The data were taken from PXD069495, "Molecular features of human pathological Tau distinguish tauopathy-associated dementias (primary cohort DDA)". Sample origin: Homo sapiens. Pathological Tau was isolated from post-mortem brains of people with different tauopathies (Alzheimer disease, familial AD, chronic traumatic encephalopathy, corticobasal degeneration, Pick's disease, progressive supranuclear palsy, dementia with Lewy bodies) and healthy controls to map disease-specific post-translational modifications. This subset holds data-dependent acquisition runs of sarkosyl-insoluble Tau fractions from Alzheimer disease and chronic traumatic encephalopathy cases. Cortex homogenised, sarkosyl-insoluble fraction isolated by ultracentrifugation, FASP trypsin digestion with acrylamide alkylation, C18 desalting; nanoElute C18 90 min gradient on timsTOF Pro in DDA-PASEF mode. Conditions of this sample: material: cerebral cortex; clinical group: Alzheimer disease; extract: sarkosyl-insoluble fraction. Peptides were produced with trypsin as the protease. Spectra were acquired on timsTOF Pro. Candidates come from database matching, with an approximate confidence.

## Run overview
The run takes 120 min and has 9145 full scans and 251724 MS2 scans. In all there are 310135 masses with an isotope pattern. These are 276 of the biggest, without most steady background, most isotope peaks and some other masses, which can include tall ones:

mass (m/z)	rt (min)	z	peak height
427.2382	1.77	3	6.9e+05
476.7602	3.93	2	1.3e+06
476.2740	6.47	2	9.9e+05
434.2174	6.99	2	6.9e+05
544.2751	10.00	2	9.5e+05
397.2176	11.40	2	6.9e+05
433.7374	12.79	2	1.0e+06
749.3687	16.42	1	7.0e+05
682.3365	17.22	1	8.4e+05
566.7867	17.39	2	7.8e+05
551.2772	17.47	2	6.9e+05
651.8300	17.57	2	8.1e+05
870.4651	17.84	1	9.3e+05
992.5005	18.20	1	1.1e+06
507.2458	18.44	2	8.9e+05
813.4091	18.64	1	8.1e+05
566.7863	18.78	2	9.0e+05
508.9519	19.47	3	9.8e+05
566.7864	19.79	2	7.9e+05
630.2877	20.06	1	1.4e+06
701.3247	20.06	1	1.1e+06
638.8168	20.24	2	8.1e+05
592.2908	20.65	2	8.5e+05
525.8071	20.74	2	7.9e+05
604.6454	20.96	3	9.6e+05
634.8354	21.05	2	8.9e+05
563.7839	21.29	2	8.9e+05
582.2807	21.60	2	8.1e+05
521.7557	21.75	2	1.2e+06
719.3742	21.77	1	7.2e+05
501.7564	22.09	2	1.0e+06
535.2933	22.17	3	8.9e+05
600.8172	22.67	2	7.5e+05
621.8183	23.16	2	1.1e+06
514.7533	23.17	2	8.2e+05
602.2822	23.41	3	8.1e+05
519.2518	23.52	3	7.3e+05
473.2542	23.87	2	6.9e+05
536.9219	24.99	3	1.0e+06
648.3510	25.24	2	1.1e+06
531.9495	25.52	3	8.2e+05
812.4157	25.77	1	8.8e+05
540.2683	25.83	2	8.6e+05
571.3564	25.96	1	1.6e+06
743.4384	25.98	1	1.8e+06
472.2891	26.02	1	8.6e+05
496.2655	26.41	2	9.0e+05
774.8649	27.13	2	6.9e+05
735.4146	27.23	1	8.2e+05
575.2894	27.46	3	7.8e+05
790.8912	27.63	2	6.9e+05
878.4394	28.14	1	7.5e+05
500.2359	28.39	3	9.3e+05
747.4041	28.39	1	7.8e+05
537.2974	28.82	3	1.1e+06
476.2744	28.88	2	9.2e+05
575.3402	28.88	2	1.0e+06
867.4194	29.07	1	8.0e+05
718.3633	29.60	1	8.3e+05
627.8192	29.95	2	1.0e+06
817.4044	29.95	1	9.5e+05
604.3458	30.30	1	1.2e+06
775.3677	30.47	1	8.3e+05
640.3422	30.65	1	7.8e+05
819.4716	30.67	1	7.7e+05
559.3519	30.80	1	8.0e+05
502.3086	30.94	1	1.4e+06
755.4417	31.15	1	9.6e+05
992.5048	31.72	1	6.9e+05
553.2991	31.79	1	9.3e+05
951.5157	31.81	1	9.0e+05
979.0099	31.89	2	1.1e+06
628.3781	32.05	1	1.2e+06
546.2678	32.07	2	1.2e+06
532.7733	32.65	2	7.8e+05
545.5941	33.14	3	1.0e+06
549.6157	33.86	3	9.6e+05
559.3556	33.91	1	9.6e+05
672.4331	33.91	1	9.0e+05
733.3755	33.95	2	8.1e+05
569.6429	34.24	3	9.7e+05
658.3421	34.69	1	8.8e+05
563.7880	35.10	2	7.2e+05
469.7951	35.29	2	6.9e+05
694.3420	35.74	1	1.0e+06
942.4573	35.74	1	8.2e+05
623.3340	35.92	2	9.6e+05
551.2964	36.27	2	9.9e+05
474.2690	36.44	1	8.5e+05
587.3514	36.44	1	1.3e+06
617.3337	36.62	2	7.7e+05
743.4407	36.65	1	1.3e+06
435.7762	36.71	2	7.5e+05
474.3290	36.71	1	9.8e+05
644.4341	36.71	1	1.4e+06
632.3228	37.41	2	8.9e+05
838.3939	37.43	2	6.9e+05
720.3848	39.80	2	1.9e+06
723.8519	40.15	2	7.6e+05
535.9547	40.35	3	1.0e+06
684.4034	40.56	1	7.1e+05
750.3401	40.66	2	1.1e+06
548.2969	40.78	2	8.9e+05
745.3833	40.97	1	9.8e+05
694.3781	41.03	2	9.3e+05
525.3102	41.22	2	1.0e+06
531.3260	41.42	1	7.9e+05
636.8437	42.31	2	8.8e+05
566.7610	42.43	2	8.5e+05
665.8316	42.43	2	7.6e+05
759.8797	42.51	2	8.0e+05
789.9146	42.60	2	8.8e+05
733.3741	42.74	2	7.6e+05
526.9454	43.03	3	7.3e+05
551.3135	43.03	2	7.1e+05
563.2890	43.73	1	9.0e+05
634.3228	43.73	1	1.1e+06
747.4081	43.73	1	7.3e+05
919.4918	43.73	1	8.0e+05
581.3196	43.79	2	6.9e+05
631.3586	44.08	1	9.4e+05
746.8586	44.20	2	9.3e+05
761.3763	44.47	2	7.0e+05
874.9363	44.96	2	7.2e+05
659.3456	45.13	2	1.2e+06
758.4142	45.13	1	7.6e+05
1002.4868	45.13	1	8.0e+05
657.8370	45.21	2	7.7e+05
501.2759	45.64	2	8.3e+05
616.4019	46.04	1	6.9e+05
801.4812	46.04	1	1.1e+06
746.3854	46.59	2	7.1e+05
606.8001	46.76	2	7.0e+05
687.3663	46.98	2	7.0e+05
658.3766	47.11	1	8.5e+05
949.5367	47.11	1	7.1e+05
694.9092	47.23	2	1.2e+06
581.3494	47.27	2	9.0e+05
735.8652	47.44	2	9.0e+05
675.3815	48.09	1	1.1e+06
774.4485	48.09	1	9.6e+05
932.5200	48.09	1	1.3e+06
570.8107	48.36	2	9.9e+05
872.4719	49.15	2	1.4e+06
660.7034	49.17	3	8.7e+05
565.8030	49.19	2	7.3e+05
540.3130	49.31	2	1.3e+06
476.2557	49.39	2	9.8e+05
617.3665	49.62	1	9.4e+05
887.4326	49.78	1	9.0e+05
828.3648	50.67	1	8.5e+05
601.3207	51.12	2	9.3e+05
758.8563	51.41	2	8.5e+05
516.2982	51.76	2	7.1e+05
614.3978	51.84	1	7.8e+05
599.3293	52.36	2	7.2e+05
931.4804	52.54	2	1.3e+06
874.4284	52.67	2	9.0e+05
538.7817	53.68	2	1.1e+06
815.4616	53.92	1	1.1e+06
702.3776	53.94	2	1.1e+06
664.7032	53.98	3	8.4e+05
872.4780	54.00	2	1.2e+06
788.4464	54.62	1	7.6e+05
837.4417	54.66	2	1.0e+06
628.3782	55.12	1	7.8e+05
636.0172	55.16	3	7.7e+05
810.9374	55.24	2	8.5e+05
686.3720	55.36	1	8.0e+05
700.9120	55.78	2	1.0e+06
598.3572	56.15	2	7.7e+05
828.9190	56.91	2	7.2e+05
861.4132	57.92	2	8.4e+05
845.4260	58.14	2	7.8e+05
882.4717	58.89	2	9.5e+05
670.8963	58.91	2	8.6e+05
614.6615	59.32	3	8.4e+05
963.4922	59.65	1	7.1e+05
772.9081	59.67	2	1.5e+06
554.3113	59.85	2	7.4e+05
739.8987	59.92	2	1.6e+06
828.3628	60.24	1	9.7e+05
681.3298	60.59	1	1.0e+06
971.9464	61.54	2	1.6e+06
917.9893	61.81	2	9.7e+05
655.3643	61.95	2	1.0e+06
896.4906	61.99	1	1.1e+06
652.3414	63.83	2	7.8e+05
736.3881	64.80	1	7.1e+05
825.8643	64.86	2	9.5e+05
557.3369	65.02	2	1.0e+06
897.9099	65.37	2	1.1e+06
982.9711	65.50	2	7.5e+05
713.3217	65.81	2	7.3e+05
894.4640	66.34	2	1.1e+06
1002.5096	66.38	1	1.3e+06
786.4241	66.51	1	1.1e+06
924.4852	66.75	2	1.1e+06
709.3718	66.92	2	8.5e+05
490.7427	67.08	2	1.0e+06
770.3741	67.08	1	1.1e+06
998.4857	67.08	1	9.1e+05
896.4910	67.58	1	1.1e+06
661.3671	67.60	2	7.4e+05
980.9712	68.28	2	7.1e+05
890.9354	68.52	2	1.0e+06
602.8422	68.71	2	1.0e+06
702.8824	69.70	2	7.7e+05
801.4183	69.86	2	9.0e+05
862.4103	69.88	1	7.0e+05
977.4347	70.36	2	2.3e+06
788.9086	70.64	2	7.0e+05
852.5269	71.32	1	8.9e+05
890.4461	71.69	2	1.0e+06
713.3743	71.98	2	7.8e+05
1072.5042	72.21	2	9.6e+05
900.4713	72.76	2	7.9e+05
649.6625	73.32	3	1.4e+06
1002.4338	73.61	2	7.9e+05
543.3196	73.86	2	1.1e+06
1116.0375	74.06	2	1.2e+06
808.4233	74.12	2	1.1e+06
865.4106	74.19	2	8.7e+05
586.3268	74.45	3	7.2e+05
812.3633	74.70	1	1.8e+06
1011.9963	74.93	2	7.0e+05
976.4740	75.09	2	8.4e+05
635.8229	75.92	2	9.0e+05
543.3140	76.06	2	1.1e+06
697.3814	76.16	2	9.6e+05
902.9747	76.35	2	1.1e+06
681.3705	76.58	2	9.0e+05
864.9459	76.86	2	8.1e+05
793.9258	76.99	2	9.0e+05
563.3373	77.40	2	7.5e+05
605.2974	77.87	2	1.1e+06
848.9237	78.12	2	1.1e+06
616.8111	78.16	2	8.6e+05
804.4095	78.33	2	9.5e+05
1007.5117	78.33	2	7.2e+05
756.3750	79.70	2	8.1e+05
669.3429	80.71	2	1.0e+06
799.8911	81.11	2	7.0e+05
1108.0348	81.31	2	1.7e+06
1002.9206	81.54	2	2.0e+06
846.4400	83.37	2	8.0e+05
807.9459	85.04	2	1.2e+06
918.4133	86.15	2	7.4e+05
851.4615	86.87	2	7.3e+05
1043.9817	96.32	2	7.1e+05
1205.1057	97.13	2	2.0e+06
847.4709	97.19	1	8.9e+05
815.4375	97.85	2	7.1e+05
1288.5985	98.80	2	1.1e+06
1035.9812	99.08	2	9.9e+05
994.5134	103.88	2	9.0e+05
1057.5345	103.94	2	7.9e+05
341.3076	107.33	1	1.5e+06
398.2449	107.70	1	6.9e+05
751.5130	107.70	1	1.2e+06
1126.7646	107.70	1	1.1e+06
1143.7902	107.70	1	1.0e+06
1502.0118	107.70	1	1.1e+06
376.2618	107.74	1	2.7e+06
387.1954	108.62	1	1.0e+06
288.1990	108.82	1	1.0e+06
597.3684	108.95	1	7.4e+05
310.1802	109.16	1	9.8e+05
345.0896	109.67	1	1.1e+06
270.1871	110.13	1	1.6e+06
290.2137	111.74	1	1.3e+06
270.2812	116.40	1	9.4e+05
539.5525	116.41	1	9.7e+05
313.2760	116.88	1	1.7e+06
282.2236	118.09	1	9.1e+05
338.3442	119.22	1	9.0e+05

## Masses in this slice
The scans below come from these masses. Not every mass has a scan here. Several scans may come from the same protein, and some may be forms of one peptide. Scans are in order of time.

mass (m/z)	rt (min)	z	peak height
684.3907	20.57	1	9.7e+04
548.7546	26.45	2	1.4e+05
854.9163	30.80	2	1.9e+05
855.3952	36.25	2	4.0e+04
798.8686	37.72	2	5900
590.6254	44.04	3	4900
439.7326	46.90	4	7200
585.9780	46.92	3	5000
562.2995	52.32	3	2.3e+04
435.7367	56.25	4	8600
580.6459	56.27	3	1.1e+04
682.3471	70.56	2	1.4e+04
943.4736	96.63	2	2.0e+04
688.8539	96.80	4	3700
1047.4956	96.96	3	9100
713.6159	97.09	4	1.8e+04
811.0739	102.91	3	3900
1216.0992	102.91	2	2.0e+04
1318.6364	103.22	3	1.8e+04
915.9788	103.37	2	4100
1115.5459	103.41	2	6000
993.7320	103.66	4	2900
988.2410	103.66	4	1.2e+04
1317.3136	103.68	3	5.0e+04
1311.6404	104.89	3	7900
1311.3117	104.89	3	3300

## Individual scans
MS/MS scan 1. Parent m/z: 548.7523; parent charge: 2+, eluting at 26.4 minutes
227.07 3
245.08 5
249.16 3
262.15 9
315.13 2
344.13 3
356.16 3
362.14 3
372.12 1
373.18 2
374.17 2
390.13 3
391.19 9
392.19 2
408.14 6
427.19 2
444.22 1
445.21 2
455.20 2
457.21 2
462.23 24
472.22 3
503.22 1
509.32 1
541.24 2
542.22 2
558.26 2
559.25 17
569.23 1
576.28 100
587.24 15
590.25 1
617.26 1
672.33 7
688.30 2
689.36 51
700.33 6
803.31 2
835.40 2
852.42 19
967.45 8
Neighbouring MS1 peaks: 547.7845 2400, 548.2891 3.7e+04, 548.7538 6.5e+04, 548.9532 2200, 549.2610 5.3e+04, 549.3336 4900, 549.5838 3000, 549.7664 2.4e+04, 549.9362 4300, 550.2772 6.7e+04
Peak assignments: y(2) = 262.15, y(3) = 391.19, y(4) = 462.23, y(5) = 576.28, y(6) = 689.36, y(7) = 852.42, y(8) = 967.45, b(2) = 245.08, b(3) = 408.14, y(3)-H2O = 373.18, y(3)-NH3 = 374.17, y(4)-H2O = 444.22, y(4)-NH3 = 445.21, y(5)-H2O = 558.26, y(5)-NH3 = 559.25, y(6)-NH3 = 672.33, y(7)-NH3 = 835.40, b(2)-H2O = 227.07, b(3)-H2O = 390.13, b(4)-H2O = 503.22, b(5)-H2O = 617.26, b(6)-H2O = 688.30, NAE internal = 315.13
Candidate: EDYLNAESR (high, 99%)

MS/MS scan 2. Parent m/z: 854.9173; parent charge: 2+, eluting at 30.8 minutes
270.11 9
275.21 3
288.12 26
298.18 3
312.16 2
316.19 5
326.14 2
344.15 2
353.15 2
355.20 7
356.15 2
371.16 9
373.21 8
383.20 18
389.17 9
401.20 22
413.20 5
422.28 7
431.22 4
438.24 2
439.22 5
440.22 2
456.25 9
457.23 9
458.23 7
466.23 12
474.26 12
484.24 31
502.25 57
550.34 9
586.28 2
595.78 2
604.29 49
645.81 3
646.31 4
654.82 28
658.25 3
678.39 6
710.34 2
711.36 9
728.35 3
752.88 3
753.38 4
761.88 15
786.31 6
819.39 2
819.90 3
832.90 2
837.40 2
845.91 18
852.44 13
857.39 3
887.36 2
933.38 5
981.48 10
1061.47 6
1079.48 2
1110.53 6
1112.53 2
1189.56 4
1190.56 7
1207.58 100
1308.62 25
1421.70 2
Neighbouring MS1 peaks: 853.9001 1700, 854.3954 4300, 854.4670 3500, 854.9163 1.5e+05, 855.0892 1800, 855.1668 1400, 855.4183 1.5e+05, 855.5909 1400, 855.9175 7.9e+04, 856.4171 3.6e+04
Peak assignments: y(2) = 275.21, y(3) = 422.28, y(4) = 550.34, y(5) = 678.39, y(6) = 852.44, y(7) = 981.48, y(8) = 1110.53, y(9) = 1207.58, y(9)++ = 604.29, y(10) = 1308.62, y(10)++ = 654.82, y(11) = 1421.70, y(11)++ = 711.36, y(12)++ = 761.88, y(13)++ = 819.39, b(3) = 288.12, b(4) = 401.20, b(5) = 502.25, b(7) = 728.35, b(8) = 857.39, y(9)-H2O = 1189.56, y(9)-NH3 = 1190.56, y(9)-NH3++ = 595.78, y(10)-H2O++ = 645.81, y(10)-NH3++ = 646.31, y(12)-H2O++ = 752.88, y(12)-NH3++ = 753.38, b(3)-H2O = 270.11, b(4)-H2O = 383.20, b(5)-H2O = 484.24, b(7)-H2O = 710.34, a(4) = 373.21, a(5) = 474.26, parent-H2O++ = 845.91, TLT-H2O internal = 298.18, TLT internal = 316.19, PEE internal = 356.15, DTLT internal = 431.22, PEEC[+71.0371]Q internal = 658.25, PEEC[+71.0371]QQ internal = 786.31, y(13)++ isotope = 819.90
Candidate: ADTLTPEEC[+71.0371]QQFKK (high, 99%)

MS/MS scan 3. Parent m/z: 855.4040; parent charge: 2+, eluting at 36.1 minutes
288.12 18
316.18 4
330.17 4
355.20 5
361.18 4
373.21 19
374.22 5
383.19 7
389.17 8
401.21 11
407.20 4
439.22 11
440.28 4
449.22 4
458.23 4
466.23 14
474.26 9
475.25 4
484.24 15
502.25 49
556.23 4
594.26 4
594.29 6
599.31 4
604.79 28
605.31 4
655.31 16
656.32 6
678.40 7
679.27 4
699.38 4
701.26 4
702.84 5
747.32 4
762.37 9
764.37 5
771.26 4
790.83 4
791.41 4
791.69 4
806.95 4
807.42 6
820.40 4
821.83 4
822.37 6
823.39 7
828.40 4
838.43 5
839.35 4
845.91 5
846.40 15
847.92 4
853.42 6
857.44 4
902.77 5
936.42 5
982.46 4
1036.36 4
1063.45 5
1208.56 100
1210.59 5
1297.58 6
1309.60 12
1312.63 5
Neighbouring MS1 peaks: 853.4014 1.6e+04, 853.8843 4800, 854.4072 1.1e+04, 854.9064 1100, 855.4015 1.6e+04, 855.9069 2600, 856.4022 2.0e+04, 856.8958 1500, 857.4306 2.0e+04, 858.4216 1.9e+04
Relative to scan 2, this peptide measures about 0.97 Da heavier. The peaks in common include scan 2's b(3), b(4) and b(5). Shifted by that mass, divided by the ion's charge: that scan's y(6) to 853.42, y(7) to 982.46, y(9) to 1208.56, y(9)++ to 604.79, y(10) to 1309.60.
Peak assignments: y(6) = 853.42, y(7) = 982.46, y(9) = 1208.56, y(9)++ = 604.79, y(10) = 1309.60, y(10)++ = 655.31, y(12)++ = 762.37, b(3) = 288.12, b(4) = 401.21, b(5) = 502.25, b(6) = 599.31, y(11)-H2O++ = 702.84, b(4)-H2O = 383.19, b(5)-H2O = 484.24, a(4) = 373.21, a(5) = 474.26, parent-H2O++ = 846.40, TLT internal = 316.18, DTL internal = 330.17
Candidate: ADTLTPEEC[+71.0371]Q[+0.9840]QFKK (low, 50%) / ADTLTPEEC[+71.0371]QQ[+0.9840]FKK (low, 40%)

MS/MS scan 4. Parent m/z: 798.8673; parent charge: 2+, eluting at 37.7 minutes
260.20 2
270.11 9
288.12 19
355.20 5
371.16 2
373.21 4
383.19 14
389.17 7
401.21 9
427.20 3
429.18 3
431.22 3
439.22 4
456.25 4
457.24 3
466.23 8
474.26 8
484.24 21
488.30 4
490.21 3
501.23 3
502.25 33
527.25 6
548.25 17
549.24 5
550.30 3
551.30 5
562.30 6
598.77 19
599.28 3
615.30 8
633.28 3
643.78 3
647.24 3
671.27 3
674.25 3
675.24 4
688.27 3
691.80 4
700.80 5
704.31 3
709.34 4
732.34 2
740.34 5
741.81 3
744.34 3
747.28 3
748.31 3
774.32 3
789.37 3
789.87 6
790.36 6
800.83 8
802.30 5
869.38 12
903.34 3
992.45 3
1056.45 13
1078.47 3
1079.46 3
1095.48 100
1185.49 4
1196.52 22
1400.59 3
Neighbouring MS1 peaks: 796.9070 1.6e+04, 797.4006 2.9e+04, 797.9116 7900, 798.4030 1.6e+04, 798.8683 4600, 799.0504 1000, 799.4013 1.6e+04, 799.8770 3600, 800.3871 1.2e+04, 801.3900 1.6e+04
Peak assignments: y(4) = 550.30, y(6)++ = 427.20, y(8) = 1095.48, y(8)++ = 548.25, y(9) = 1196.52, y(9)++ = 598.77, b(3) = 288.12, b(4) = 401.21, b(5) = 502.25, b(6) = 615.30, b(7) = 744.34, b(3)-H2O = 270.11, b(4)-H2O = 383.19, b(5)-H2O = 484.24, a(4) = 373.21, parent-H2O++ = 789.87, parent-NH3++ = 790.36, DTLT internal = 431.22, P[+15.9949]EEC[+71.0371]QQ internal = 802.30
Candidate: ADTLTP[+15.9949]EEC[+71.0371]QQFK (low, 45%)

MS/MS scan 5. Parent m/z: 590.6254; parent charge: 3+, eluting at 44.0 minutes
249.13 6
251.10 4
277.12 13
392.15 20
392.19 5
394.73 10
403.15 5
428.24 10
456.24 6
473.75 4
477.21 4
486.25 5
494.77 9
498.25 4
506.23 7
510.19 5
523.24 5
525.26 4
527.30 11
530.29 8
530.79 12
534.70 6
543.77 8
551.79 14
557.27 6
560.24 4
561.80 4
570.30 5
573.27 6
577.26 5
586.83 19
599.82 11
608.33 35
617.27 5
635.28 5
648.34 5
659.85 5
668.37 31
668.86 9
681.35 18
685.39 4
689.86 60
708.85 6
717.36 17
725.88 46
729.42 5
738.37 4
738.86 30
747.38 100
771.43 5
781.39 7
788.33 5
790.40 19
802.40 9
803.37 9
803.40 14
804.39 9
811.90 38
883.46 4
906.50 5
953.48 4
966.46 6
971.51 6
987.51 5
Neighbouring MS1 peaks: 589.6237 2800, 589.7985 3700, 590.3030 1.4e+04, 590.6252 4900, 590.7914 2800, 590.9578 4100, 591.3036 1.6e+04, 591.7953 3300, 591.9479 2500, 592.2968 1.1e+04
Peak assignments: y(6)++ = 394.73, y(8)++ = 494.77, y(9)++ = 551.79, y(10)++ = 608.33, y(11)++ = 689.86, y(12)++ = 747.38, y(13)++ = 811.90, b(2) = 277.12, b(3) = 392.15, y(3)-NH3 = 428.24, y(4)-NH3 = 527.30, y(6)-NH3 = 771.43, y(8)-NH3 = 971.51, y(8)-NH3++ = 486.25, y(10)-NH3++ = 599.82, y(11)-NH3++ = 681.35, y(12)-H2O++ = 738.37, y(12)-NH3++ = 738.86, y(13)-NH3++ = 803.40, a(2) = 249.13, DYL internal = 392.19, DYLN internal = 506.23
Candidate: FEDYLNAESR[+0.9840]VNRR (medium, 75%) / FEDYLNAESRVN[+0.9840]RR (very low, 10%) / FEDYLNAESRVNR[+0.9840]R (very low, 5%)

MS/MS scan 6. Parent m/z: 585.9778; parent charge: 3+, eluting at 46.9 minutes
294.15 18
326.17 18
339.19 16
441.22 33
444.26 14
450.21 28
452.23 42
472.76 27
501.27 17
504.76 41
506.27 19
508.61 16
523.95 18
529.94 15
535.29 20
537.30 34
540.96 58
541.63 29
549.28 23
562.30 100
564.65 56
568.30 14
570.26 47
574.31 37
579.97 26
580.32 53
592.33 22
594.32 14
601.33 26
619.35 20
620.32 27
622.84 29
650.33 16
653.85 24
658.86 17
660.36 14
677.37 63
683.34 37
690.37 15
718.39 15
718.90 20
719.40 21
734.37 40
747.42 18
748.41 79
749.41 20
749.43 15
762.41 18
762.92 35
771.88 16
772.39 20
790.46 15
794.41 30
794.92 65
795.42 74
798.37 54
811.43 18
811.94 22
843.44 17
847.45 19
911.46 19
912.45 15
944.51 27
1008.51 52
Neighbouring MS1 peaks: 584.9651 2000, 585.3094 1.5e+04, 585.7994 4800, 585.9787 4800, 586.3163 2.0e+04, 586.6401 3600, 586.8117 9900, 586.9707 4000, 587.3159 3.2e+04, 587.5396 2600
Peak assignments: y(2) = 294.15, y(3) = 441.22, y(4) = 570.26, y(5) = 683.34, y(6) = 798.37, y(7) = 911.46, y(8) = 1008.51, y(8)++ = 504.76, y(11)++ = 653.85, y(14)++ = 794.41, y(14)+++ = 529.94, y(15)+++ = 562.30, b(5) = 450.21, b(7) = 620.32, b(8) = 748.41, b(11)++ = 537.30, y(5)-CH4SO = 619.35, y(6)-CH4SO = 734.37, y(7)-CH4SO = 847.45, y(8)-CH4SO = 944.51, y(8)-CH4SO++ = 472.76, y(14)-CH4SO++ = 762.41, parent-CH4SO+++ = 564.65, parent-H2O+++ = 579.97, PLD internal = 326.17, PSGHGL internal = 549.28, PLDIE internal = 568.30
Candidate: APSGHGLKPLDIEFM[+15.9949]K (high, 99%)

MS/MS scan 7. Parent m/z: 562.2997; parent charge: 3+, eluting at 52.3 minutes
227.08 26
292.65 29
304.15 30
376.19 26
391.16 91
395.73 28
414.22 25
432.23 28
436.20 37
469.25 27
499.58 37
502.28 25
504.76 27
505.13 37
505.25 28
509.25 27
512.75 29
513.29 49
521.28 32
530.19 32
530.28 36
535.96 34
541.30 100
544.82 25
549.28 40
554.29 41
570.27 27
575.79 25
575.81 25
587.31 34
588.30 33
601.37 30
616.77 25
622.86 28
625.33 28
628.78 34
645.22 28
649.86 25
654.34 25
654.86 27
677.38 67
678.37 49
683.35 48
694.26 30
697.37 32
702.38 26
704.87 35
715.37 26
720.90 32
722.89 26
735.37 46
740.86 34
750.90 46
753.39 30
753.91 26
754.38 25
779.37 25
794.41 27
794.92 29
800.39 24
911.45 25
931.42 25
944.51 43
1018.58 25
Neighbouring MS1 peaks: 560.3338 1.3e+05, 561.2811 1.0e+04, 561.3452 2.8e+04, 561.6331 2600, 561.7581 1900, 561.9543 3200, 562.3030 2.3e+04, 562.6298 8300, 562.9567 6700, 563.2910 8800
Against scan 6, the neutral mass is about 71.03 Da lighter. Shared peaks include that scan's y(4), y(5), y(7), y(8)++ and y(14)++. Shifted by that mass: that scan's b(7) to 549.28 (b(6) here), b(8) to 677.38 (b(7) here).
Peak assignments: y(4) = 570.27, y(5) = 683.35, y(7) = 911.45, y(8)++ = 504.76, y(13)++ = 750.90, y(14)++ = 794.41, b(5) = 436.20, b(6) = 549.28, b(7) = 677.38, a(6) = 521.28
Candidate: PSGHGLKPLDIEFM[+15.9949]K (high, 99%)

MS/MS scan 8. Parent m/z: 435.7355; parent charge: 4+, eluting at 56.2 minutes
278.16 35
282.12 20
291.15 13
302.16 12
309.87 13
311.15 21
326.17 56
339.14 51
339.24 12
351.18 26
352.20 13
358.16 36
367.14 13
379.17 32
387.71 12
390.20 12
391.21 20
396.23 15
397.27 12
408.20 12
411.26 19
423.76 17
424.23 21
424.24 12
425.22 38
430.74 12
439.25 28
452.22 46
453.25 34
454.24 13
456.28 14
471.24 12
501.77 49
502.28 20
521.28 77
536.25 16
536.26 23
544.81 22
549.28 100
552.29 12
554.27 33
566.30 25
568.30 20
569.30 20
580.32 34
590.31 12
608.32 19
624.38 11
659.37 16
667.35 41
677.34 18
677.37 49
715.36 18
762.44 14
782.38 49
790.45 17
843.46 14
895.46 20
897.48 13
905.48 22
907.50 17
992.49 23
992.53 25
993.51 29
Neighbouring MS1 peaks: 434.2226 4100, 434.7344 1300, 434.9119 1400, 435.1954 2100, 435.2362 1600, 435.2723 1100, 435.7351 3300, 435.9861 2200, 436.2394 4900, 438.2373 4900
Against scan 6, this peptide measures about 16.00 Da lighter. Moved by the same mass: that scan's y(2) to 278.16, y(3) to 425.22, y(4) to 554.27, y(5) to 667.35, y(6) to 782.38.
Peak assignments: y(2) = 278.16, y(3) = 425.22, y(4) = 554.27, y(5) = 667.35, y(6) = 782.38, y(7) = 895.46, y(8) = 992.53, y(3)-NH3 = 408.20, y(4)-H2O = 536.25, y(9)-NH3++ = 552.29
Candidate: APSGHGLKPLDIEFMK (fairly high, 90%)

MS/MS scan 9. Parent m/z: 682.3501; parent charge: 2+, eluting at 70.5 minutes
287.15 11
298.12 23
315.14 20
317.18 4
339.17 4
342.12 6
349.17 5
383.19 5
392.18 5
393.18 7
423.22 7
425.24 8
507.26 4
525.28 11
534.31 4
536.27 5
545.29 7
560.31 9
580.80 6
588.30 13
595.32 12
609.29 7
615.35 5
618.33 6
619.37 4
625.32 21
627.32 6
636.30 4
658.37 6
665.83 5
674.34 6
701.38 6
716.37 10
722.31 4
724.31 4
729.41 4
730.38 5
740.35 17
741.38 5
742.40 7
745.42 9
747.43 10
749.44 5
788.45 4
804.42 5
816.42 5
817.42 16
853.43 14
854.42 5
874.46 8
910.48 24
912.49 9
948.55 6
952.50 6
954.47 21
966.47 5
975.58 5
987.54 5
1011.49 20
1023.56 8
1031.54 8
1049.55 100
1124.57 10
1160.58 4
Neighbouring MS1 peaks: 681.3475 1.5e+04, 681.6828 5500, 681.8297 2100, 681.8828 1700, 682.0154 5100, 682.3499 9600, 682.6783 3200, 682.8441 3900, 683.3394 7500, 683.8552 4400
Peak assignments: y(3) = 349.17, y(5) = 625.32, y(6) = 740.35, y(7) = 853.43, y(8) = 952.50, y(9) = 1049.55, y(9)++ = 525.28, b(2) = 315.14, y(9)-H2O = 1031.54, y(10)-NH3 = 1160.58, b(2)-NH3 = 298.12, a(2) = 287.15, IDY internal = 392.18, PVID internal = 425.24, PVIDY internal = 588.30, PVIDYI internal = 701.38
Candidate: WQPVIDYIDSK (high, 99%)

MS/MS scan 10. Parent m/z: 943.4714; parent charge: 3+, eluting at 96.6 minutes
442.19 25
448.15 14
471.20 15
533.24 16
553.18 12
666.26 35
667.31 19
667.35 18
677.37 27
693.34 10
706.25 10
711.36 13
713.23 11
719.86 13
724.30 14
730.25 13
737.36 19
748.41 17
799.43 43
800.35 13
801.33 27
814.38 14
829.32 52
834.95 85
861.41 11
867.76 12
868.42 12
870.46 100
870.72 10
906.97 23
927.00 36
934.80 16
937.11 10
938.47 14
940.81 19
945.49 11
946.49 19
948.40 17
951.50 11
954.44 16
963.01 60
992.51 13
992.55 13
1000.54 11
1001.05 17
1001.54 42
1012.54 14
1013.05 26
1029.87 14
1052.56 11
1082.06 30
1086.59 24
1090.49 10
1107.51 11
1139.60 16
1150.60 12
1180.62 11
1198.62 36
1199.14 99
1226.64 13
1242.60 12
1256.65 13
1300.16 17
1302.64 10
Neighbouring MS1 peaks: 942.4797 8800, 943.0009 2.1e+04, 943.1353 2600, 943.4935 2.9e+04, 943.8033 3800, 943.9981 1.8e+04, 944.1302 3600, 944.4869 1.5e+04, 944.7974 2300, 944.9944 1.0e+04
Peak assignments: y(5) = 667.35, y(8) = 992.51, y(15)++ = 834.95, y(16)++ = 870.46, y(17)++ = 927.00, y(18)++ = 1000.54, y(19)++ = 1082.06, y(22)+++ = 867.76, b(4) = 553.18, b(5) = 666.26, b(6) = 829.32, a(6) = 801.33, y(18)++ isotope = 1001.05
Candidate: VQC[+47.9847]C[+71.0371]LYFIAPSGHGLKPLDIEFMK (low, 40%)

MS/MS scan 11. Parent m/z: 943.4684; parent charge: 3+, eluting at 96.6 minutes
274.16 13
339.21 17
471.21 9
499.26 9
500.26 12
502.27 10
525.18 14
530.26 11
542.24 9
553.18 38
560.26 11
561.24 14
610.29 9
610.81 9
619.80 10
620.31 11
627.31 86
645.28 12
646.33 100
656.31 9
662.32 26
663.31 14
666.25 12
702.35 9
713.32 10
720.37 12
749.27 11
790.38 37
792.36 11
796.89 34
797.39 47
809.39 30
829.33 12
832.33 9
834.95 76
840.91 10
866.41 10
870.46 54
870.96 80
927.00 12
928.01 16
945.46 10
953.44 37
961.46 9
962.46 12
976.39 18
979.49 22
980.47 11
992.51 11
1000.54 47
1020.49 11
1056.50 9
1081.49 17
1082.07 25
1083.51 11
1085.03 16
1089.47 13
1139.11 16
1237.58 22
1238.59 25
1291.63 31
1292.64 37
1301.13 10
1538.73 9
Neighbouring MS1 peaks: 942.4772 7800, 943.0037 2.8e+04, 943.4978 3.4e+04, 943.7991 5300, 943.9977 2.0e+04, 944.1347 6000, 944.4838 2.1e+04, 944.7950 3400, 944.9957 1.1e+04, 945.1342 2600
Peak assignments: y(8) = 992.51, y(15)++ = 834.95, y(16)++ = 870.46, y(17)++ = 927.00, y(18)++ = 1000.54, y(19)++ = 1082.07, y(22)++ = 1301.13, b(4) = 553.18, b(5) = 666.25, b(6) = 829.33, b(7) = 976.39, b(8) = 1089.47, y(22)-NH3++ = 1292.64, a(4) = 525.18, y(16)++ isotope = 870.96
Candidate: VQC[+47.9847]C[+71.0371]LYFIAPSGHGLKPLDIEFMK (low, 40%)

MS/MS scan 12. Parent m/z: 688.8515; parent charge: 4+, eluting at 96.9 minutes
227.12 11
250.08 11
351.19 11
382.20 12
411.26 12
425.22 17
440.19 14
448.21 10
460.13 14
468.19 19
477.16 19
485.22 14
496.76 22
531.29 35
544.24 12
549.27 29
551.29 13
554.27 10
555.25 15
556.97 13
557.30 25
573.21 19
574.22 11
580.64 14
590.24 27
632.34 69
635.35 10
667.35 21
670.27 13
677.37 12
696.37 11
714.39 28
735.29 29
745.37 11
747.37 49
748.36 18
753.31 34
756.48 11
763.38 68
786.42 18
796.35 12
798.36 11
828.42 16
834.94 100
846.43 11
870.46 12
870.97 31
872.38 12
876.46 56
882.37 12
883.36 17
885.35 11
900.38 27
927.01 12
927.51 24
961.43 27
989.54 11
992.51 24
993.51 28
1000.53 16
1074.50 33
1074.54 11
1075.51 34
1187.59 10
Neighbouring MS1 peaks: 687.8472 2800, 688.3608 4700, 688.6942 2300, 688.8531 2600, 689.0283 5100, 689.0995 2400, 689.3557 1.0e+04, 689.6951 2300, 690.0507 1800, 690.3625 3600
Relative to scan 8, the neutral mass is about 1012.46 Da heavier. Shared peaks include scan 8's y(3), y(4), y(5) and y(8).
Peak assignments: y(3) = 425.22, y(4) = 554.27, y(5) = 667.35, y(8) = 992.51, y(8)++ = 496.76, y(12)++ = 714.39, y(14)++ = 786.42, y(15)++ = 834.94, y(15)+++ = 556.97, y(16)++ = 870.46, y(16)+++ = 580.64, y(17)++ = 927.01, y(18)++ = 1000.53, b(3) = 477.16, b(4) = 590.24, b(5) = 753.31, b(6) = 900.38, b(3)-NH3 = 460.13, b(4)-NH3 = 573.21, b(5)-H2O = 735.29, b(6)-H2O = 882.37, b(6)-NH3 = 883.36, a(6) = 872.38, y(15)+++ isotope = 557.30, y(17)++ isotope = 927.51, y(8) isotope = 993.51
Candidate: QC[+71.0371]C[+71.0371]LYFIAPSGHGLKPLDIEFMK (high, 99%)

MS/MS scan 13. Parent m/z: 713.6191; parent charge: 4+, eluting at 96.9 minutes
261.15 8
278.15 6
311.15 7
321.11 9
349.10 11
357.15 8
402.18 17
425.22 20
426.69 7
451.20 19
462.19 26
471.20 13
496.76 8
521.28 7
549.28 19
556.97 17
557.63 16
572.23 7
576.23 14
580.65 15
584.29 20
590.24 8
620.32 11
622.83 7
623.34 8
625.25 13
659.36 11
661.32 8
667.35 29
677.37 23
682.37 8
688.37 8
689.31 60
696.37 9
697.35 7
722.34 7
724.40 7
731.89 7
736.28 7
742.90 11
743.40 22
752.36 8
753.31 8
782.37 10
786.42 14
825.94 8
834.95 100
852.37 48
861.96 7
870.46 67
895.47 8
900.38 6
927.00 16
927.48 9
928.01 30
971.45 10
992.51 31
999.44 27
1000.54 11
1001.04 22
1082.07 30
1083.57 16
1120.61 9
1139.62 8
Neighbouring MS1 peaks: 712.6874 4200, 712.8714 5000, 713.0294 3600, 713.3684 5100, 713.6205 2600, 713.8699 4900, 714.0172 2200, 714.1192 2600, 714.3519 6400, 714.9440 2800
Relative to scan 12, this peptide measures about 99.07 Da heavier. The peaks in common include scan 12's y(8)++, y(14)++, y(15)++, y(15)+++, y(16)++, y(16)+++, y(17)++ and y(18)++. Moved by the same mass: that scan's b(3) to 576.23 (b(4) here), b(4) to 689.31 (b(5) here), b(5) to 852.37 (b(6) here), b(6) to 999.44 (b(7) here).
Peak assignments: y(2) = 278.15, y(3) = 425.22, y(5) = 667.35, y(6) = 782.37, y(7) = 895.47, y(8) = 992.51, y(8)++ = 496.76, y(9) = 1120.61, y(13)++ = 742.90, y(14)++ = 786.42, y(15)++ = 834.95, y(15)+++ = 556.97, y(16)++ = 870.46, y(16)+++ = 580.65, y(17)++ = 927.00, y(18)++ = 1000.54, y(19)++ = 1082.07, b(3) = 402.18, b(4) = 576.23, b(5) = 689.31, b(6) = 852.37, b(7) = 999.44, y(15)-H2O++ = 825.94, y(16)-NH3++ = 861.96, a(5) = 661.32, a(7) = 971.45, C[+71.0371]C[+71.0371]-CO internal = 321.11, C[+71.0371]C[+71.0371] internal = 349.10, C[+71.0371]LY internal = 451.20, C[+71.0371]C[+71.0371]L internal = 462.19, PSGHGL internal = 549.28, QC[+71.0371]C[+71.0371]L internal = 590.24, C[+71.0371]C[+71.0371]LY internal = 625.25, y(18)++ isotope = 1001.04
Candidate: VQC[+71.0371]C[+71.0371]LYFIAPSGHGLKPLDIEFMK (high, 99%)

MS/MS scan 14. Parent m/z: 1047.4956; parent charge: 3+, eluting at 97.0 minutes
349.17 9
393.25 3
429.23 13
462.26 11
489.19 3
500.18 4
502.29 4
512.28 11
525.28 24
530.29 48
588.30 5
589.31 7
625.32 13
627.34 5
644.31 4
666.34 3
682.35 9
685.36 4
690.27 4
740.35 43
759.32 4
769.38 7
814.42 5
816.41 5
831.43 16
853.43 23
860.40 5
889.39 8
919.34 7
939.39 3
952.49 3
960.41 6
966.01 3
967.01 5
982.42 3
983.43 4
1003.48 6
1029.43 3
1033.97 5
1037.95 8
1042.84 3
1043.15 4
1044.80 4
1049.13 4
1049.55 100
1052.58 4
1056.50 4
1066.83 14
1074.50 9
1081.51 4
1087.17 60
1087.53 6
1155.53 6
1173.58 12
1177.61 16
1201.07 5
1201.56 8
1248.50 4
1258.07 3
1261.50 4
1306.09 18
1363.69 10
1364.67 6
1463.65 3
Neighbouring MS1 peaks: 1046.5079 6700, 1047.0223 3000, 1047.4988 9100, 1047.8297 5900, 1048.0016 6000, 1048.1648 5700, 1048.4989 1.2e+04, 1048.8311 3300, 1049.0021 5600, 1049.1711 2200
Relative to scan 9, the neutral mass is about 1776.78 Da heavier. Shared peaks include scan 9's y(3), y(5), y(6), y(7), y(8), y(9) and y(9)++.
Peak assignments: y(3) = 349.17, y(4) = 462.26, y(5) = 625.32, y(6) = 740.35, y(7) = 853.43, y(8) = 952.49, y(9) = 1049.55, y(9)++ = 525.28, y(10) = 1177.61, y(10)++ = 589.31, y(11) = 1363.69, y(11)++ = 682.35, y(12)++ = 769.38, y(17)++ = 1033.97, y(20)++ = 1155.53, y(23)++ = 1306.09, y(26)++ = 1463.65, b(4) = 429.23, b(5) = 530.29, b(6) = 627.34, b(8) = 831.43, b(10) = 1003.48, b(11) = 1074.50, b(12) = 1173.58, b(5)-H2O = 512.28, b(7)-H2O = 666.34, b(11)-H2O = 1056.50, a(5) = 502.29, C[+71.0371]WQ internal = 489.19, PVIDY internal = 588.30
Candidate: TIVDTPGFGDAVDNSNC[+71.0371]WQPVIDYIDSK (high, 99%)

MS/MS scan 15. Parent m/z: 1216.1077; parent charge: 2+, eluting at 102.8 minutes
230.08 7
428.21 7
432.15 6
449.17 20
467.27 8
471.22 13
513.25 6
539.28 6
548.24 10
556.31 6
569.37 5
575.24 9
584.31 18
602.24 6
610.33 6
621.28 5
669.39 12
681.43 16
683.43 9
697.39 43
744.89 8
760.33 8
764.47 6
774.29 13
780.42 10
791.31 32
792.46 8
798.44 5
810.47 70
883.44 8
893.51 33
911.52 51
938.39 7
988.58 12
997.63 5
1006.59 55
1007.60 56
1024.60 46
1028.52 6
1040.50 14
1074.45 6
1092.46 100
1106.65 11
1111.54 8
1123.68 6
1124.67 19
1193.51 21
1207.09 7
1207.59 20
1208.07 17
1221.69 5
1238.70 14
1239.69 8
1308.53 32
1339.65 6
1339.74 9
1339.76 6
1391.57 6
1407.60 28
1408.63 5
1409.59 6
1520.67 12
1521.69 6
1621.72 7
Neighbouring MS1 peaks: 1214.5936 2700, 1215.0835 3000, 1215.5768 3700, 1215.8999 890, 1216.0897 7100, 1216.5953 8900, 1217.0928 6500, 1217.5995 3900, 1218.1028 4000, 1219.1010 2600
Peak assignments: y(4) = 449.17, y(5) = 548.24, y(8) = 791.31, y(9) = 938.39, y(11) = 1092.46, y(12) = 1193.51, y(13) = 1308.53, y(14) = 1407.60, y(15) = 1520.67, y(16) = 1621.72, b(5) = 471.22, b(6) = 584.31, b(7) = 697.39, b(8) = 810.47, b(9) = 911.52, b(10) = 1024.60, b(11) = 1123.68, b(12) = 1238.70, b(13) = 1339.74, y(6)-NH3 = 602.24, y(8)-NH3 = 774.29, y(11)-H2O = 1074.45, b(8)-H2O = 792.46, b(9)-H2O = 893.51, b(10)-H2O = 1006.59, b(10)-NH3 = 1007.60, b(11)-NH3 = 1106.65, b(12)-NH3 = 1221.69, a(6) = 556.31, a(7) = 669.39, parent-H2O++ = 1207.09, parent-NH3++ = 1207.59, DN internal = 230.08
Candidate: EGGVQLLLTIVDTPGFGDAVDNSN (high, 98%)

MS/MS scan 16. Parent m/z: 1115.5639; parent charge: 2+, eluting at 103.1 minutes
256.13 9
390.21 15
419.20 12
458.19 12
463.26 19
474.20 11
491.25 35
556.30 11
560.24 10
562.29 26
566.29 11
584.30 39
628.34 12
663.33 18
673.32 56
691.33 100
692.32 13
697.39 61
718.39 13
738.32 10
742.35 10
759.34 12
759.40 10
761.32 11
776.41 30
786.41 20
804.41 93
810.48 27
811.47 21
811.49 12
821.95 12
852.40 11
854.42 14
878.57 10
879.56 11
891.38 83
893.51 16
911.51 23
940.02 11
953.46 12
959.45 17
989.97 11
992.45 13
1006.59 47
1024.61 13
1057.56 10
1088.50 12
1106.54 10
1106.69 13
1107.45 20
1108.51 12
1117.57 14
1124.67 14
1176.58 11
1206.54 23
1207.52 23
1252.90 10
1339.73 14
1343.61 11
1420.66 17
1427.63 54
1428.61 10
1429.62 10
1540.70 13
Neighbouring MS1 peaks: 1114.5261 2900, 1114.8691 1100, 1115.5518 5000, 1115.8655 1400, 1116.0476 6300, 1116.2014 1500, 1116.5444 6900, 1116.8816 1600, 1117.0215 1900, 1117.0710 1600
Relative to scan 15, the neutral mass is about 201.09 Da lighter. Recurring here: that scan's b(6), b(7), b(8), b(9), b(10) and b(13). Moved by the same mass: that scan's y(11) to 891.38 (y(9) here), y(13) to 1107.45 (y(11) here), y(14) to 1206.54 (y(12) here), y(16) to 1420.66 (y(14) here).
Peak assignments: y(9) = 891.38, y(10) = 992.45, y(11) = 1107.45, y(12) = 1206.54, y(14) = 1420.66, b(6) = 584.30, b(7) = 697.39, b(8) = 810.48, b(9) = 911.51, b(10) = 1024.61, b(13) = 1339.73, b(6)-H2O = 566.29, b(9)-H2O = 893.51, b(10)-H2O = 1006.59, TPG internal = 256.13, PGFGD internal = 474.20
Candidate: EGGVQLLLTIVDTPGFGDAVDN (fairly high, 90%)

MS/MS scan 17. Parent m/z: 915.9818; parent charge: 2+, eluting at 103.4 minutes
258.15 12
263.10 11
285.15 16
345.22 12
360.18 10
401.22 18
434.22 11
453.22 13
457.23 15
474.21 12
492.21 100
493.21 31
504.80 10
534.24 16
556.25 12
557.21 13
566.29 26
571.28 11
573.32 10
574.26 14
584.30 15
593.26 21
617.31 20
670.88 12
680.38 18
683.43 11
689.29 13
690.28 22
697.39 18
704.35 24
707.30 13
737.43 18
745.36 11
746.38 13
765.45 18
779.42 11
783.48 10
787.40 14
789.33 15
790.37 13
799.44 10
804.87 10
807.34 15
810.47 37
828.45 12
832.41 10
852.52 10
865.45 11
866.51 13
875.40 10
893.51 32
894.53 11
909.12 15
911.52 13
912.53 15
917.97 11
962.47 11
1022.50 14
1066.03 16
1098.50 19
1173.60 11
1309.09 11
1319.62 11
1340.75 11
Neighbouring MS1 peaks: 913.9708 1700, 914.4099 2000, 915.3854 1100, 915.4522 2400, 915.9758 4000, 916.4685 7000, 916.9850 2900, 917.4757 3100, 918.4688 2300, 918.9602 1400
Relative to scan 16, this peptide measures about 399.16 Da lighter. Shared peaks include scan 16's b(6), b(7), b(8) and b(9). Moved by the same mass: scan 16's y(9) to 492.21 (y(5) here).
Peak assignments: y(5) = 492.21, y(6) = 593.26, y(8) = 807.34, b(6) = 584.30, b(7) = 697.39, b(8) = 810.47, b(9) = 911.52, y(7)-H2O = 690.28, y(8)-H2O = 789.33, b(5)-H2O = 453.22, b(6)-H2O = 566.29, b(9)-H2O = 893.51
Candidate: EGGVQLLLTIVDTPGFGD (fairly high, 90%)

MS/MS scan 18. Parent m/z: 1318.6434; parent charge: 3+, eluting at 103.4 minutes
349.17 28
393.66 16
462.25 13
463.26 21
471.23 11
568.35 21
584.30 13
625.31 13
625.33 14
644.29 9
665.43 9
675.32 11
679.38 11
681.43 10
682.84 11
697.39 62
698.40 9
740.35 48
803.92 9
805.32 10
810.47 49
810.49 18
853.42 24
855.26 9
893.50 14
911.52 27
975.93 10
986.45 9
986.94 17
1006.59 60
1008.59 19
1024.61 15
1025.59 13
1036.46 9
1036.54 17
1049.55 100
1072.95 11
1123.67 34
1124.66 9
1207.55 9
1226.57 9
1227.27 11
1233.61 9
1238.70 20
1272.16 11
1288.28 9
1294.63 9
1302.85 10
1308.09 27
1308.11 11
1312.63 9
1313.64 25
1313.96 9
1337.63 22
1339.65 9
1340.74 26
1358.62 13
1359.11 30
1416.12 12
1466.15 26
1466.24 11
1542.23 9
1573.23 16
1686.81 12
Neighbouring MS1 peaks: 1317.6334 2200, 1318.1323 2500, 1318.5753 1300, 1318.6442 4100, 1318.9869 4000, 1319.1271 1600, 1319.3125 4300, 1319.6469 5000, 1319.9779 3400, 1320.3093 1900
Peak assignments: y(3) = 349.17, y(4) = 462.25, y(5) = 625.31, y(6) = 740.35, y(7) = 853.42, y(9) = 1049.55, y(16)++ = 986.45, y(23)++ = 1308.09, y(24)++ = 1358.62, y(25)++ = 1416.12, b(6) = 584.30, b(7) = 697.39, b(8) = 810.47, b(9) = 911.52, b(10) = 1024.61, b(11) = 1123.67, b(12) = 1238.70, b(7)-H2O = 679.38, b(9)-H2O = 893.50, b(10)-H2O = 1006.59, parent-H2O+++ = 1312.63, y(16)++ isotope = 986.94, y(24)++ isotope = 1359.11
Candidate: EGGVQLLLTIVDTPGFGDAVDNSNC[+71.0371]W[+3.9949]QPVIDYIDSK (very low, 35%)

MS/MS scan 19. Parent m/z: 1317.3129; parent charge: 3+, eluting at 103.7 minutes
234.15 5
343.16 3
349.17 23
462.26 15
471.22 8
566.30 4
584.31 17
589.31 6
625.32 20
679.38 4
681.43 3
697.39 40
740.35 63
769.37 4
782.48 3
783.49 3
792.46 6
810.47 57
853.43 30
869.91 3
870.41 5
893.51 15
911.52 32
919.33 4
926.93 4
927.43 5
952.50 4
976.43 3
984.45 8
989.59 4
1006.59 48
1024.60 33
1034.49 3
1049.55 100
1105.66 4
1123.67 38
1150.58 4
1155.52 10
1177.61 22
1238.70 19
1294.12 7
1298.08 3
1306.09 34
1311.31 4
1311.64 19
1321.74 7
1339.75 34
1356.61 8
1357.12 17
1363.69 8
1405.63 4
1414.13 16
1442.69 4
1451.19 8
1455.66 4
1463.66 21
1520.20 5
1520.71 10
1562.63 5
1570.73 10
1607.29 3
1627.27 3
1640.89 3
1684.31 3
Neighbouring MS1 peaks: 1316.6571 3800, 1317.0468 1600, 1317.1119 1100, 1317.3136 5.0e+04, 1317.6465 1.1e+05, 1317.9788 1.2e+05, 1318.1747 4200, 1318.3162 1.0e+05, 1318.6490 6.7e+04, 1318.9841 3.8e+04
Relative to scan 14, the neutral mass is about 809.45 Da heavier. The peaks in common include that scan's y(9), y(10), y(10)++, y(11), y(12)++, y(20)++, y(23)++ and y(26)++. Moved by the same mass: that scan's b(4) to 1238.70 (b(12) here), b(5) to 1339.75 (b(13) here), b(8) to 1640.89 (b(16) here).
Peak assignments: y(2) = 234.15, y(3) = 349.17, y(4) = 462.26, y(5) = 625.32, y(6) = 740.35, y(7) = 853.43, y(8) = 952.50, y(9) = 1049.55, y(10) = 1177.61, y(10)++ = 589.31, y(11) = 1363.69, y(12)++ = 769.37, y(14)++ = 869.91, y(15)++ = 926.93, y(16)++ = 984.45, y(20)++ = 1155.52, y(23)++ = 1306.09, y(24)++ = 1356.61, y(25)++ = 1414.13, y(26)++ = 1463.66, y(27)++ = 1520.20, y(28)++ = 1570.73, y(29)++ = 1627.27, b(4) = 343.16, b(5) = 471.22, b(6) = 584.31, b(7) = 697.39, b(8) = 810.47, b(9) = 911.52, b(10) = 1024.60, b(11) = 1123.67, b(12) = 1238.70, b(13) = 1339.75, b(16) = 1640.89, y(12)-NH3 = 1520.71, y(25)-NH3++ = 1405.63, b(6)-H2O = 566.30, b(7)-H2O = 679.38, b(8)-H2O = 792.46, b(9)-H2O = 893.51, b(10)-H2O = 1006.59, b(11)-H2O = 1105.66, b(13)-H2O = 1321.74, a(8) = 782.48, parent-H2O+++ = 1311.31, parent-NH3+++ = 1311.64, y(14)++ isotope = 870.41, y(15)++ isotope = 927.43, y(24)++ isotope = 1357.12
Candidate: EGGVQLLLTIVDTPGFGDAVDNSNC[+71.0371]WQPVIDYIDSK (high, 99%)

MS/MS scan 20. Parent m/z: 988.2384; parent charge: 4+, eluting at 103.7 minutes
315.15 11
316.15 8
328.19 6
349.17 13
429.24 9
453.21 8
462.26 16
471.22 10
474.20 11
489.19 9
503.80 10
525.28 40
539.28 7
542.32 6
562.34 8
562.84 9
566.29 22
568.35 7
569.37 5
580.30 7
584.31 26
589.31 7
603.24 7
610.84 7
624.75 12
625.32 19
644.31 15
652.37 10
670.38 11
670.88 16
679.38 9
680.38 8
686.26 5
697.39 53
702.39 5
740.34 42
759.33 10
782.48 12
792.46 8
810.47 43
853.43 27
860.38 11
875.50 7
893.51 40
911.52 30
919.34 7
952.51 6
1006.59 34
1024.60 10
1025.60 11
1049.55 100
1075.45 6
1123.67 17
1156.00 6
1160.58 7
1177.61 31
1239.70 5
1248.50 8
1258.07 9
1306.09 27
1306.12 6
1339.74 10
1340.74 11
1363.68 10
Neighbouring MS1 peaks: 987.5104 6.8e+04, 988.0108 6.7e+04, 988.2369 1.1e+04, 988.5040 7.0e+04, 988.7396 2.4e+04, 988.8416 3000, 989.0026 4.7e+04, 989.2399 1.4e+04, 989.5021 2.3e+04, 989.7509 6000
Same neutral mass as scan 19, at another charge and at about the same time. The peaks in common include scan 19's y(6), y(7), y(8), y(9), y(10), y(10)++, y(11) and y(23)++.
Peak assignments: y(3) = 349.17, y(4) = 462.26, y(5) = 625.32, y(6) = 740.34, y(7) = 853.43, y(8) = 952.51, y(9) = 1049.55, y(9)++ = 525.28, y(10) = 1177.61, y(10)++ = 589.31, y(11) = 1363.68, y(23)++ = 1306.09, b(5) = 471.22, b(6) = 584.31, b(7) = 697.39, b(8) = 810.47, b(9) = 911.52, b(10) = 1024.60, b(11) = 1123.67, b(13) = 1339.74, y(10)-NH3 = 1160.58, y(10)-H2O++ = 580.30, b(5)-H2O = 453.21, b(6)-H2O = 566.29, b(7)-H2O = 679.38, b(8)-H2O = 792.46, b(9)-H2O = 893.51, b(10)-H2O = 1006.59, a(8) = 782.48, WQ internal = 315.15, VDT internal = 316.15, IVD internal = 328.19, TIVD internal = 429.24, PGFGD internal = 474.20, NC[+71.0371]WQ internal = 603.24, b(10) isotope = 1025.60, b(13) isotope = 1340.74
Candidate: EGGVQLLLTIVDTPGFGDAVDNSNC[+71.0371]WQPVIDYIDSK (fairly high, 90%)

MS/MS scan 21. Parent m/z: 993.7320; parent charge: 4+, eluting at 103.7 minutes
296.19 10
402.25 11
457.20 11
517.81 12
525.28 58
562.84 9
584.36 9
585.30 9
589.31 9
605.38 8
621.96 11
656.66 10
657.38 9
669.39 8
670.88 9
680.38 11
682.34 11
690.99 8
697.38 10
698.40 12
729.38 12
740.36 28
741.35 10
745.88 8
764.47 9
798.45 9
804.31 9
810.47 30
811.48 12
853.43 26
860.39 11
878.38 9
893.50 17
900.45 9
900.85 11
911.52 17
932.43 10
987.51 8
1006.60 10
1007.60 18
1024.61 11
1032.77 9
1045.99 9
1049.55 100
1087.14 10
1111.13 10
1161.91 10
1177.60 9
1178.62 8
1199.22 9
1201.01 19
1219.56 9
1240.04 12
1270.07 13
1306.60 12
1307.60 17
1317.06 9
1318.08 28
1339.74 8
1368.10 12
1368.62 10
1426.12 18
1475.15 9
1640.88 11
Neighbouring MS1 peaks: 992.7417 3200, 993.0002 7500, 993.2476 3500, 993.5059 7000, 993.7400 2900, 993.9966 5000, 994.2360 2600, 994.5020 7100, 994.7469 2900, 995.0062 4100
Peak assignments: y(6) = 740.36, y(7) = 853.43, y(9) = 1049.55, y(9)++ = 525.28, y(10) = 1177.60, y(10)++ = 589.31, y(11)++ = 682.34, y(21)++ = 1240.04, y(23)++ = 1317.06, b(7) = 697.38, b(8) = 810.47, b(9) = 911.52, b(10) = 1024.61, b(13) = 1339.74, b(16) = 1640.88, b(9)-H2O = 893.50, b(10)-H2O = 1006.60, a(7) = 669.39
Candidate: EGGVQLLLTIVDTPGFGDAVDNSNC[+71.0371]WQPVIDYIDSK + a sodium ion in place of a proton (+21.982 Da) (site open) (low, 40%)

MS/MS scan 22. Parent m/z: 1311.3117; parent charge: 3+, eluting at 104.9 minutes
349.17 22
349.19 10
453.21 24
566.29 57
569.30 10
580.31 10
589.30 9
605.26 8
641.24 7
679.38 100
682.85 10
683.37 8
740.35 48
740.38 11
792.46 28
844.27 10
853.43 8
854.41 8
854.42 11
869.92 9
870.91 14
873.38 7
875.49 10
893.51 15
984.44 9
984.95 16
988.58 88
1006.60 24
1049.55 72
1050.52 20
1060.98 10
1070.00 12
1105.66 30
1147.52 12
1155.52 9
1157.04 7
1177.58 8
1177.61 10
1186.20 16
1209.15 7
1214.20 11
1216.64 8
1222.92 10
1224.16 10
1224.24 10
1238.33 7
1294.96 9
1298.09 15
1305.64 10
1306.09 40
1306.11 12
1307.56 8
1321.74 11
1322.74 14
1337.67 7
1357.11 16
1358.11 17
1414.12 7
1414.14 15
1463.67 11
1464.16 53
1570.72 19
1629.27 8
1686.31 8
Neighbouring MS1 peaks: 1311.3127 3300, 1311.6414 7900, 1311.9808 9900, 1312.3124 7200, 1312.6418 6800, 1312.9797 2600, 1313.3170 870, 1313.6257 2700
Peak assignments: y(3) = 349.17, y(6) = 740.35, y(7) = 853.43, y(9) = 1049.55, y(10) = 1177.61, y(10)++ = 589.30, y(14)++ = 869.92, y(16)++ = 984.44, y(20)++ = 1155.52, y(23)++ = 1306.09, y(25)++ = 1414.14, y(26)++ = 1463.67, y(28)++ = 1570.72, b(5) = 453.21, b(6) = 566.29, b(7) = 679.38, b(8) = 792.46, b(9) = 893.51, b(10) = 1006.60, b(11) = 1105.66, b(13) = 1321.74, y(10)-H2O++ = 580.31, y(18)-NH3++ = 1060.98, b(9)-H2O = 875.49, b(10)-H2O = 988.58, parent-NH3+++ = 1305.64, y(16)++ isotope = 984.95, b(13) isotope = 1322.74
Candidate: [-18.0106]-EGGVQLLLTIVDTPGFGDAVDNSNC[+71.0371]WQPVIDYIDSK (low, 40%)

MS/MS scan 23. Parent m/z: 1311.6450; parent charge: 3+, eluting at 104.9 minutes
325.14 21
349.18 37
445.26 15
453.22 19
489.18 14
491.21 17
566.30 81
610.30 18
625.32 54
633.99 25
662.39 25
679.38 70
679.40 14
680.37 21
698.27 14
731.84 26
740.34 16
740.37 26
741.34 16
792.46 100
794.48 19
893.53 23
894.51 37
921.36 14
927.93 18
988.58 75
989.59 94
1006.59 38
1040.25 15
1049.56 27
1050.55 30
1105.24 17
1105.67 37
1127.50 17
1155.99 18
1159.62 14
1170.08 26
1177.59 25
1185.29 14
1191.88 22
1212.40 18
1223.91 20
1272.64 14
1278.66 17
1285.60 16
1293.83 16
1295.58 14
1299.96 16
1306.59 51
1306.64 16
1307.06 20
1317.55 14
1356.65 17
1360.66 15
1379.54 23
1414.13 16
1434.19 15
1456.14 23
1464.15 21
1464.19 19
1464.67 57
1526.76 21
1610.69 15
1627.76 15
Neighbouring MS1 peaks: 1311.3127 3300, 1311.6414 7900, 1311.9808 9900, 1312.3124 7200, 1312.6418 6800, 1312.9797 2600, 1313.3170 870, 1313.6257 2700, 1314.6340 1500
Peak assignments: y(3) = 349.18, y(5) = 625.32, y(6) = 740.34, y(9) = 1049.56, y(10) = 1177.59, y(10)-H2O = 1159.62, b(4)-H2O = 325.14, b(6)-H2O = 566.30, b(7)-H2O = 679.38, b(7)-NH3 = 680.37, b(8)-H2O = 792.46, b(9)-NH3 = 894.51, b(10)-H2O = 1006.59, b(11)-H2O = 1105.67
Candidate: EGGVQLLLTIVDTPGFGDAVDN[-17.0265]SNC[+71.0371]WQPVIDYIDSK (very low, 15%) / EGGVQLLLTIVDTPGFGDAVDNSN[-17.0265]C[+71.0371]WQPVIDYIDSK (very low, 15%) / EGGVQLLLTIVDTPGFGDAVDNSNC[+71.0371]WQ[-17.0265]PVIDYIDSK (very low, 5%)

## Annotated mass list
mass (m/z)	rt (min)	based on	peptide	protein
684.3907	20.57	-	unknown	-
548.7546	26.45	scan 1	EDYLNAESR	SEPTIN7
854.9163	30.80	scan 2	ADTLTPEEC[+71.0371]QQFKK	SEPTIN7
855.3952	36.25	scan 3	ADTLTPEEC[+71.0371]Q[+0.9840]QFKK (site uncertain)	SEPTIN7
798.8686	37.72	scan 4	ADTLTP[+15.9949]EEC[+71.0371]QQFK (only a guess)	SEPTIN7, if the peptide is right
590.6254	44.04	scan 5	FEDYLNAESR[+0.9840]VNRR (site uncertain)	SEPTIN7
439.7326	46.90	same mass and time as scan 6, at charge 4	APSGHGLKPLDIEFM[+15.9949]K	SEPTIN7
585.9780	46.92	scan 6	APSGHGLKPLDIEFM[+15.9949]K	SEPTIN7
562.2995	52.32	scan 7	PSGHGLKPLDIEFM[+15.9949]K	SEPTIN7
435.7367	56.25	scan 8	APSGHGLKPLDIEFMK	SEPTIN7
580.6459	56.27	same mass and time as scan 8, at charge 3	APSGHGLKPLDIEFMK	SEPTIN7
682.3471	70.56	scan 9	WQPVIDYIDSK	SEPTIN7
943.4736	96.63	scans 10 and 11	VQC[+47.9847]C[+71.0371]LYFIAPSGHGLKPLDIEFMK (only a guess)	SEPTIN7, if the peptide is right
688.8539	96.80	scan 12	QC[+71.0371]C[+71.0371]LYFIAPSGHGLKPLDIEFMK	SEPTIN7
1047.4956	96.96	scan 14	TIVDTPGFGDAVDNSNC[+71.0371]WQPVIDYIDSK	SEPTIN7
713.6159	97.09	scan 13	VQC[+71.0371]C[+71.0371]LYFIAPSGHGLKPLDIEFMK	SEPTIN7
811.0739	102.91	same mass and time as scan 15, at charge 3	EGGVQLLLTIVDTPGFGDAVDNSN	SEPTIN7
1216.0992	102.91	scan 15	EGGVQLLLTIVDTPGFGDAVDNSN	SEPTIN7
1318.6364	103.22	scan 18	EGGVQLLLTIVDTPGFGDAVDNSNC[+71.0371]W[+3.9949]QPVIDYIDSK (only a guess)	SEPTIN7, if the peptide is right
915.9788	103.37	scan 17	EGGVQLLLTIVDTPGFGD	SEPTIN7
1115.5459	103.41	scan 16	EGGVQLLLTIVDTPGFGDAVDN	SEPTIN7
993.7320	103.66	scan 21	EGGVQLLLTIVDTPGFGDAVDNSNC[+71.0371]WQPVIDYIDSK with a sodium ion in place of a proton (+21.982 Da); the site is not settled (only a guess)	SEPTIN7, if the peptide is right
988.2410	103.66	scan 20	EGGVQLLLTIVDTPGFGDAVDNSNC[+71.0371]WQPVIDYIDSK	SEPTIN7
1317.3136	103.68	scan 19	EGGVQLLLTIVDTPGFGDAVDNSNC[+71.0371]WQPVIDYIDSK	SEPTIN7
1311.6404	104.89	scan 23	EGGVQLLLTIVDTPGFGDAVDN[-17.0265]SNC[+71.0371]WQPVIDYIDSK (only a guess)	SEPTIN7, if the peptide is right
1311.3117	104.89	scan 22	[-18.0106]-EGGVQLLLTIVDTPGFGDAVDNSNC[+71.0371]WQPVIDYIDSK (only a guess)	SEPTIN7, if the peptide is right

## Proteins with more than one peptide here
- Scans 1, 2, 3, 5, 6, 7, 8, 9, 12, 13, 14, 15, 16, 17, 19 and 20: 13 peptides of Septin-7 (SEPTIN7, Q16181). These scans cover residues 102-151, 158-181 and 196-209 of its 437 residues. Scans 4, 10, 11, 18, 21, 22 and 23 may belong here too.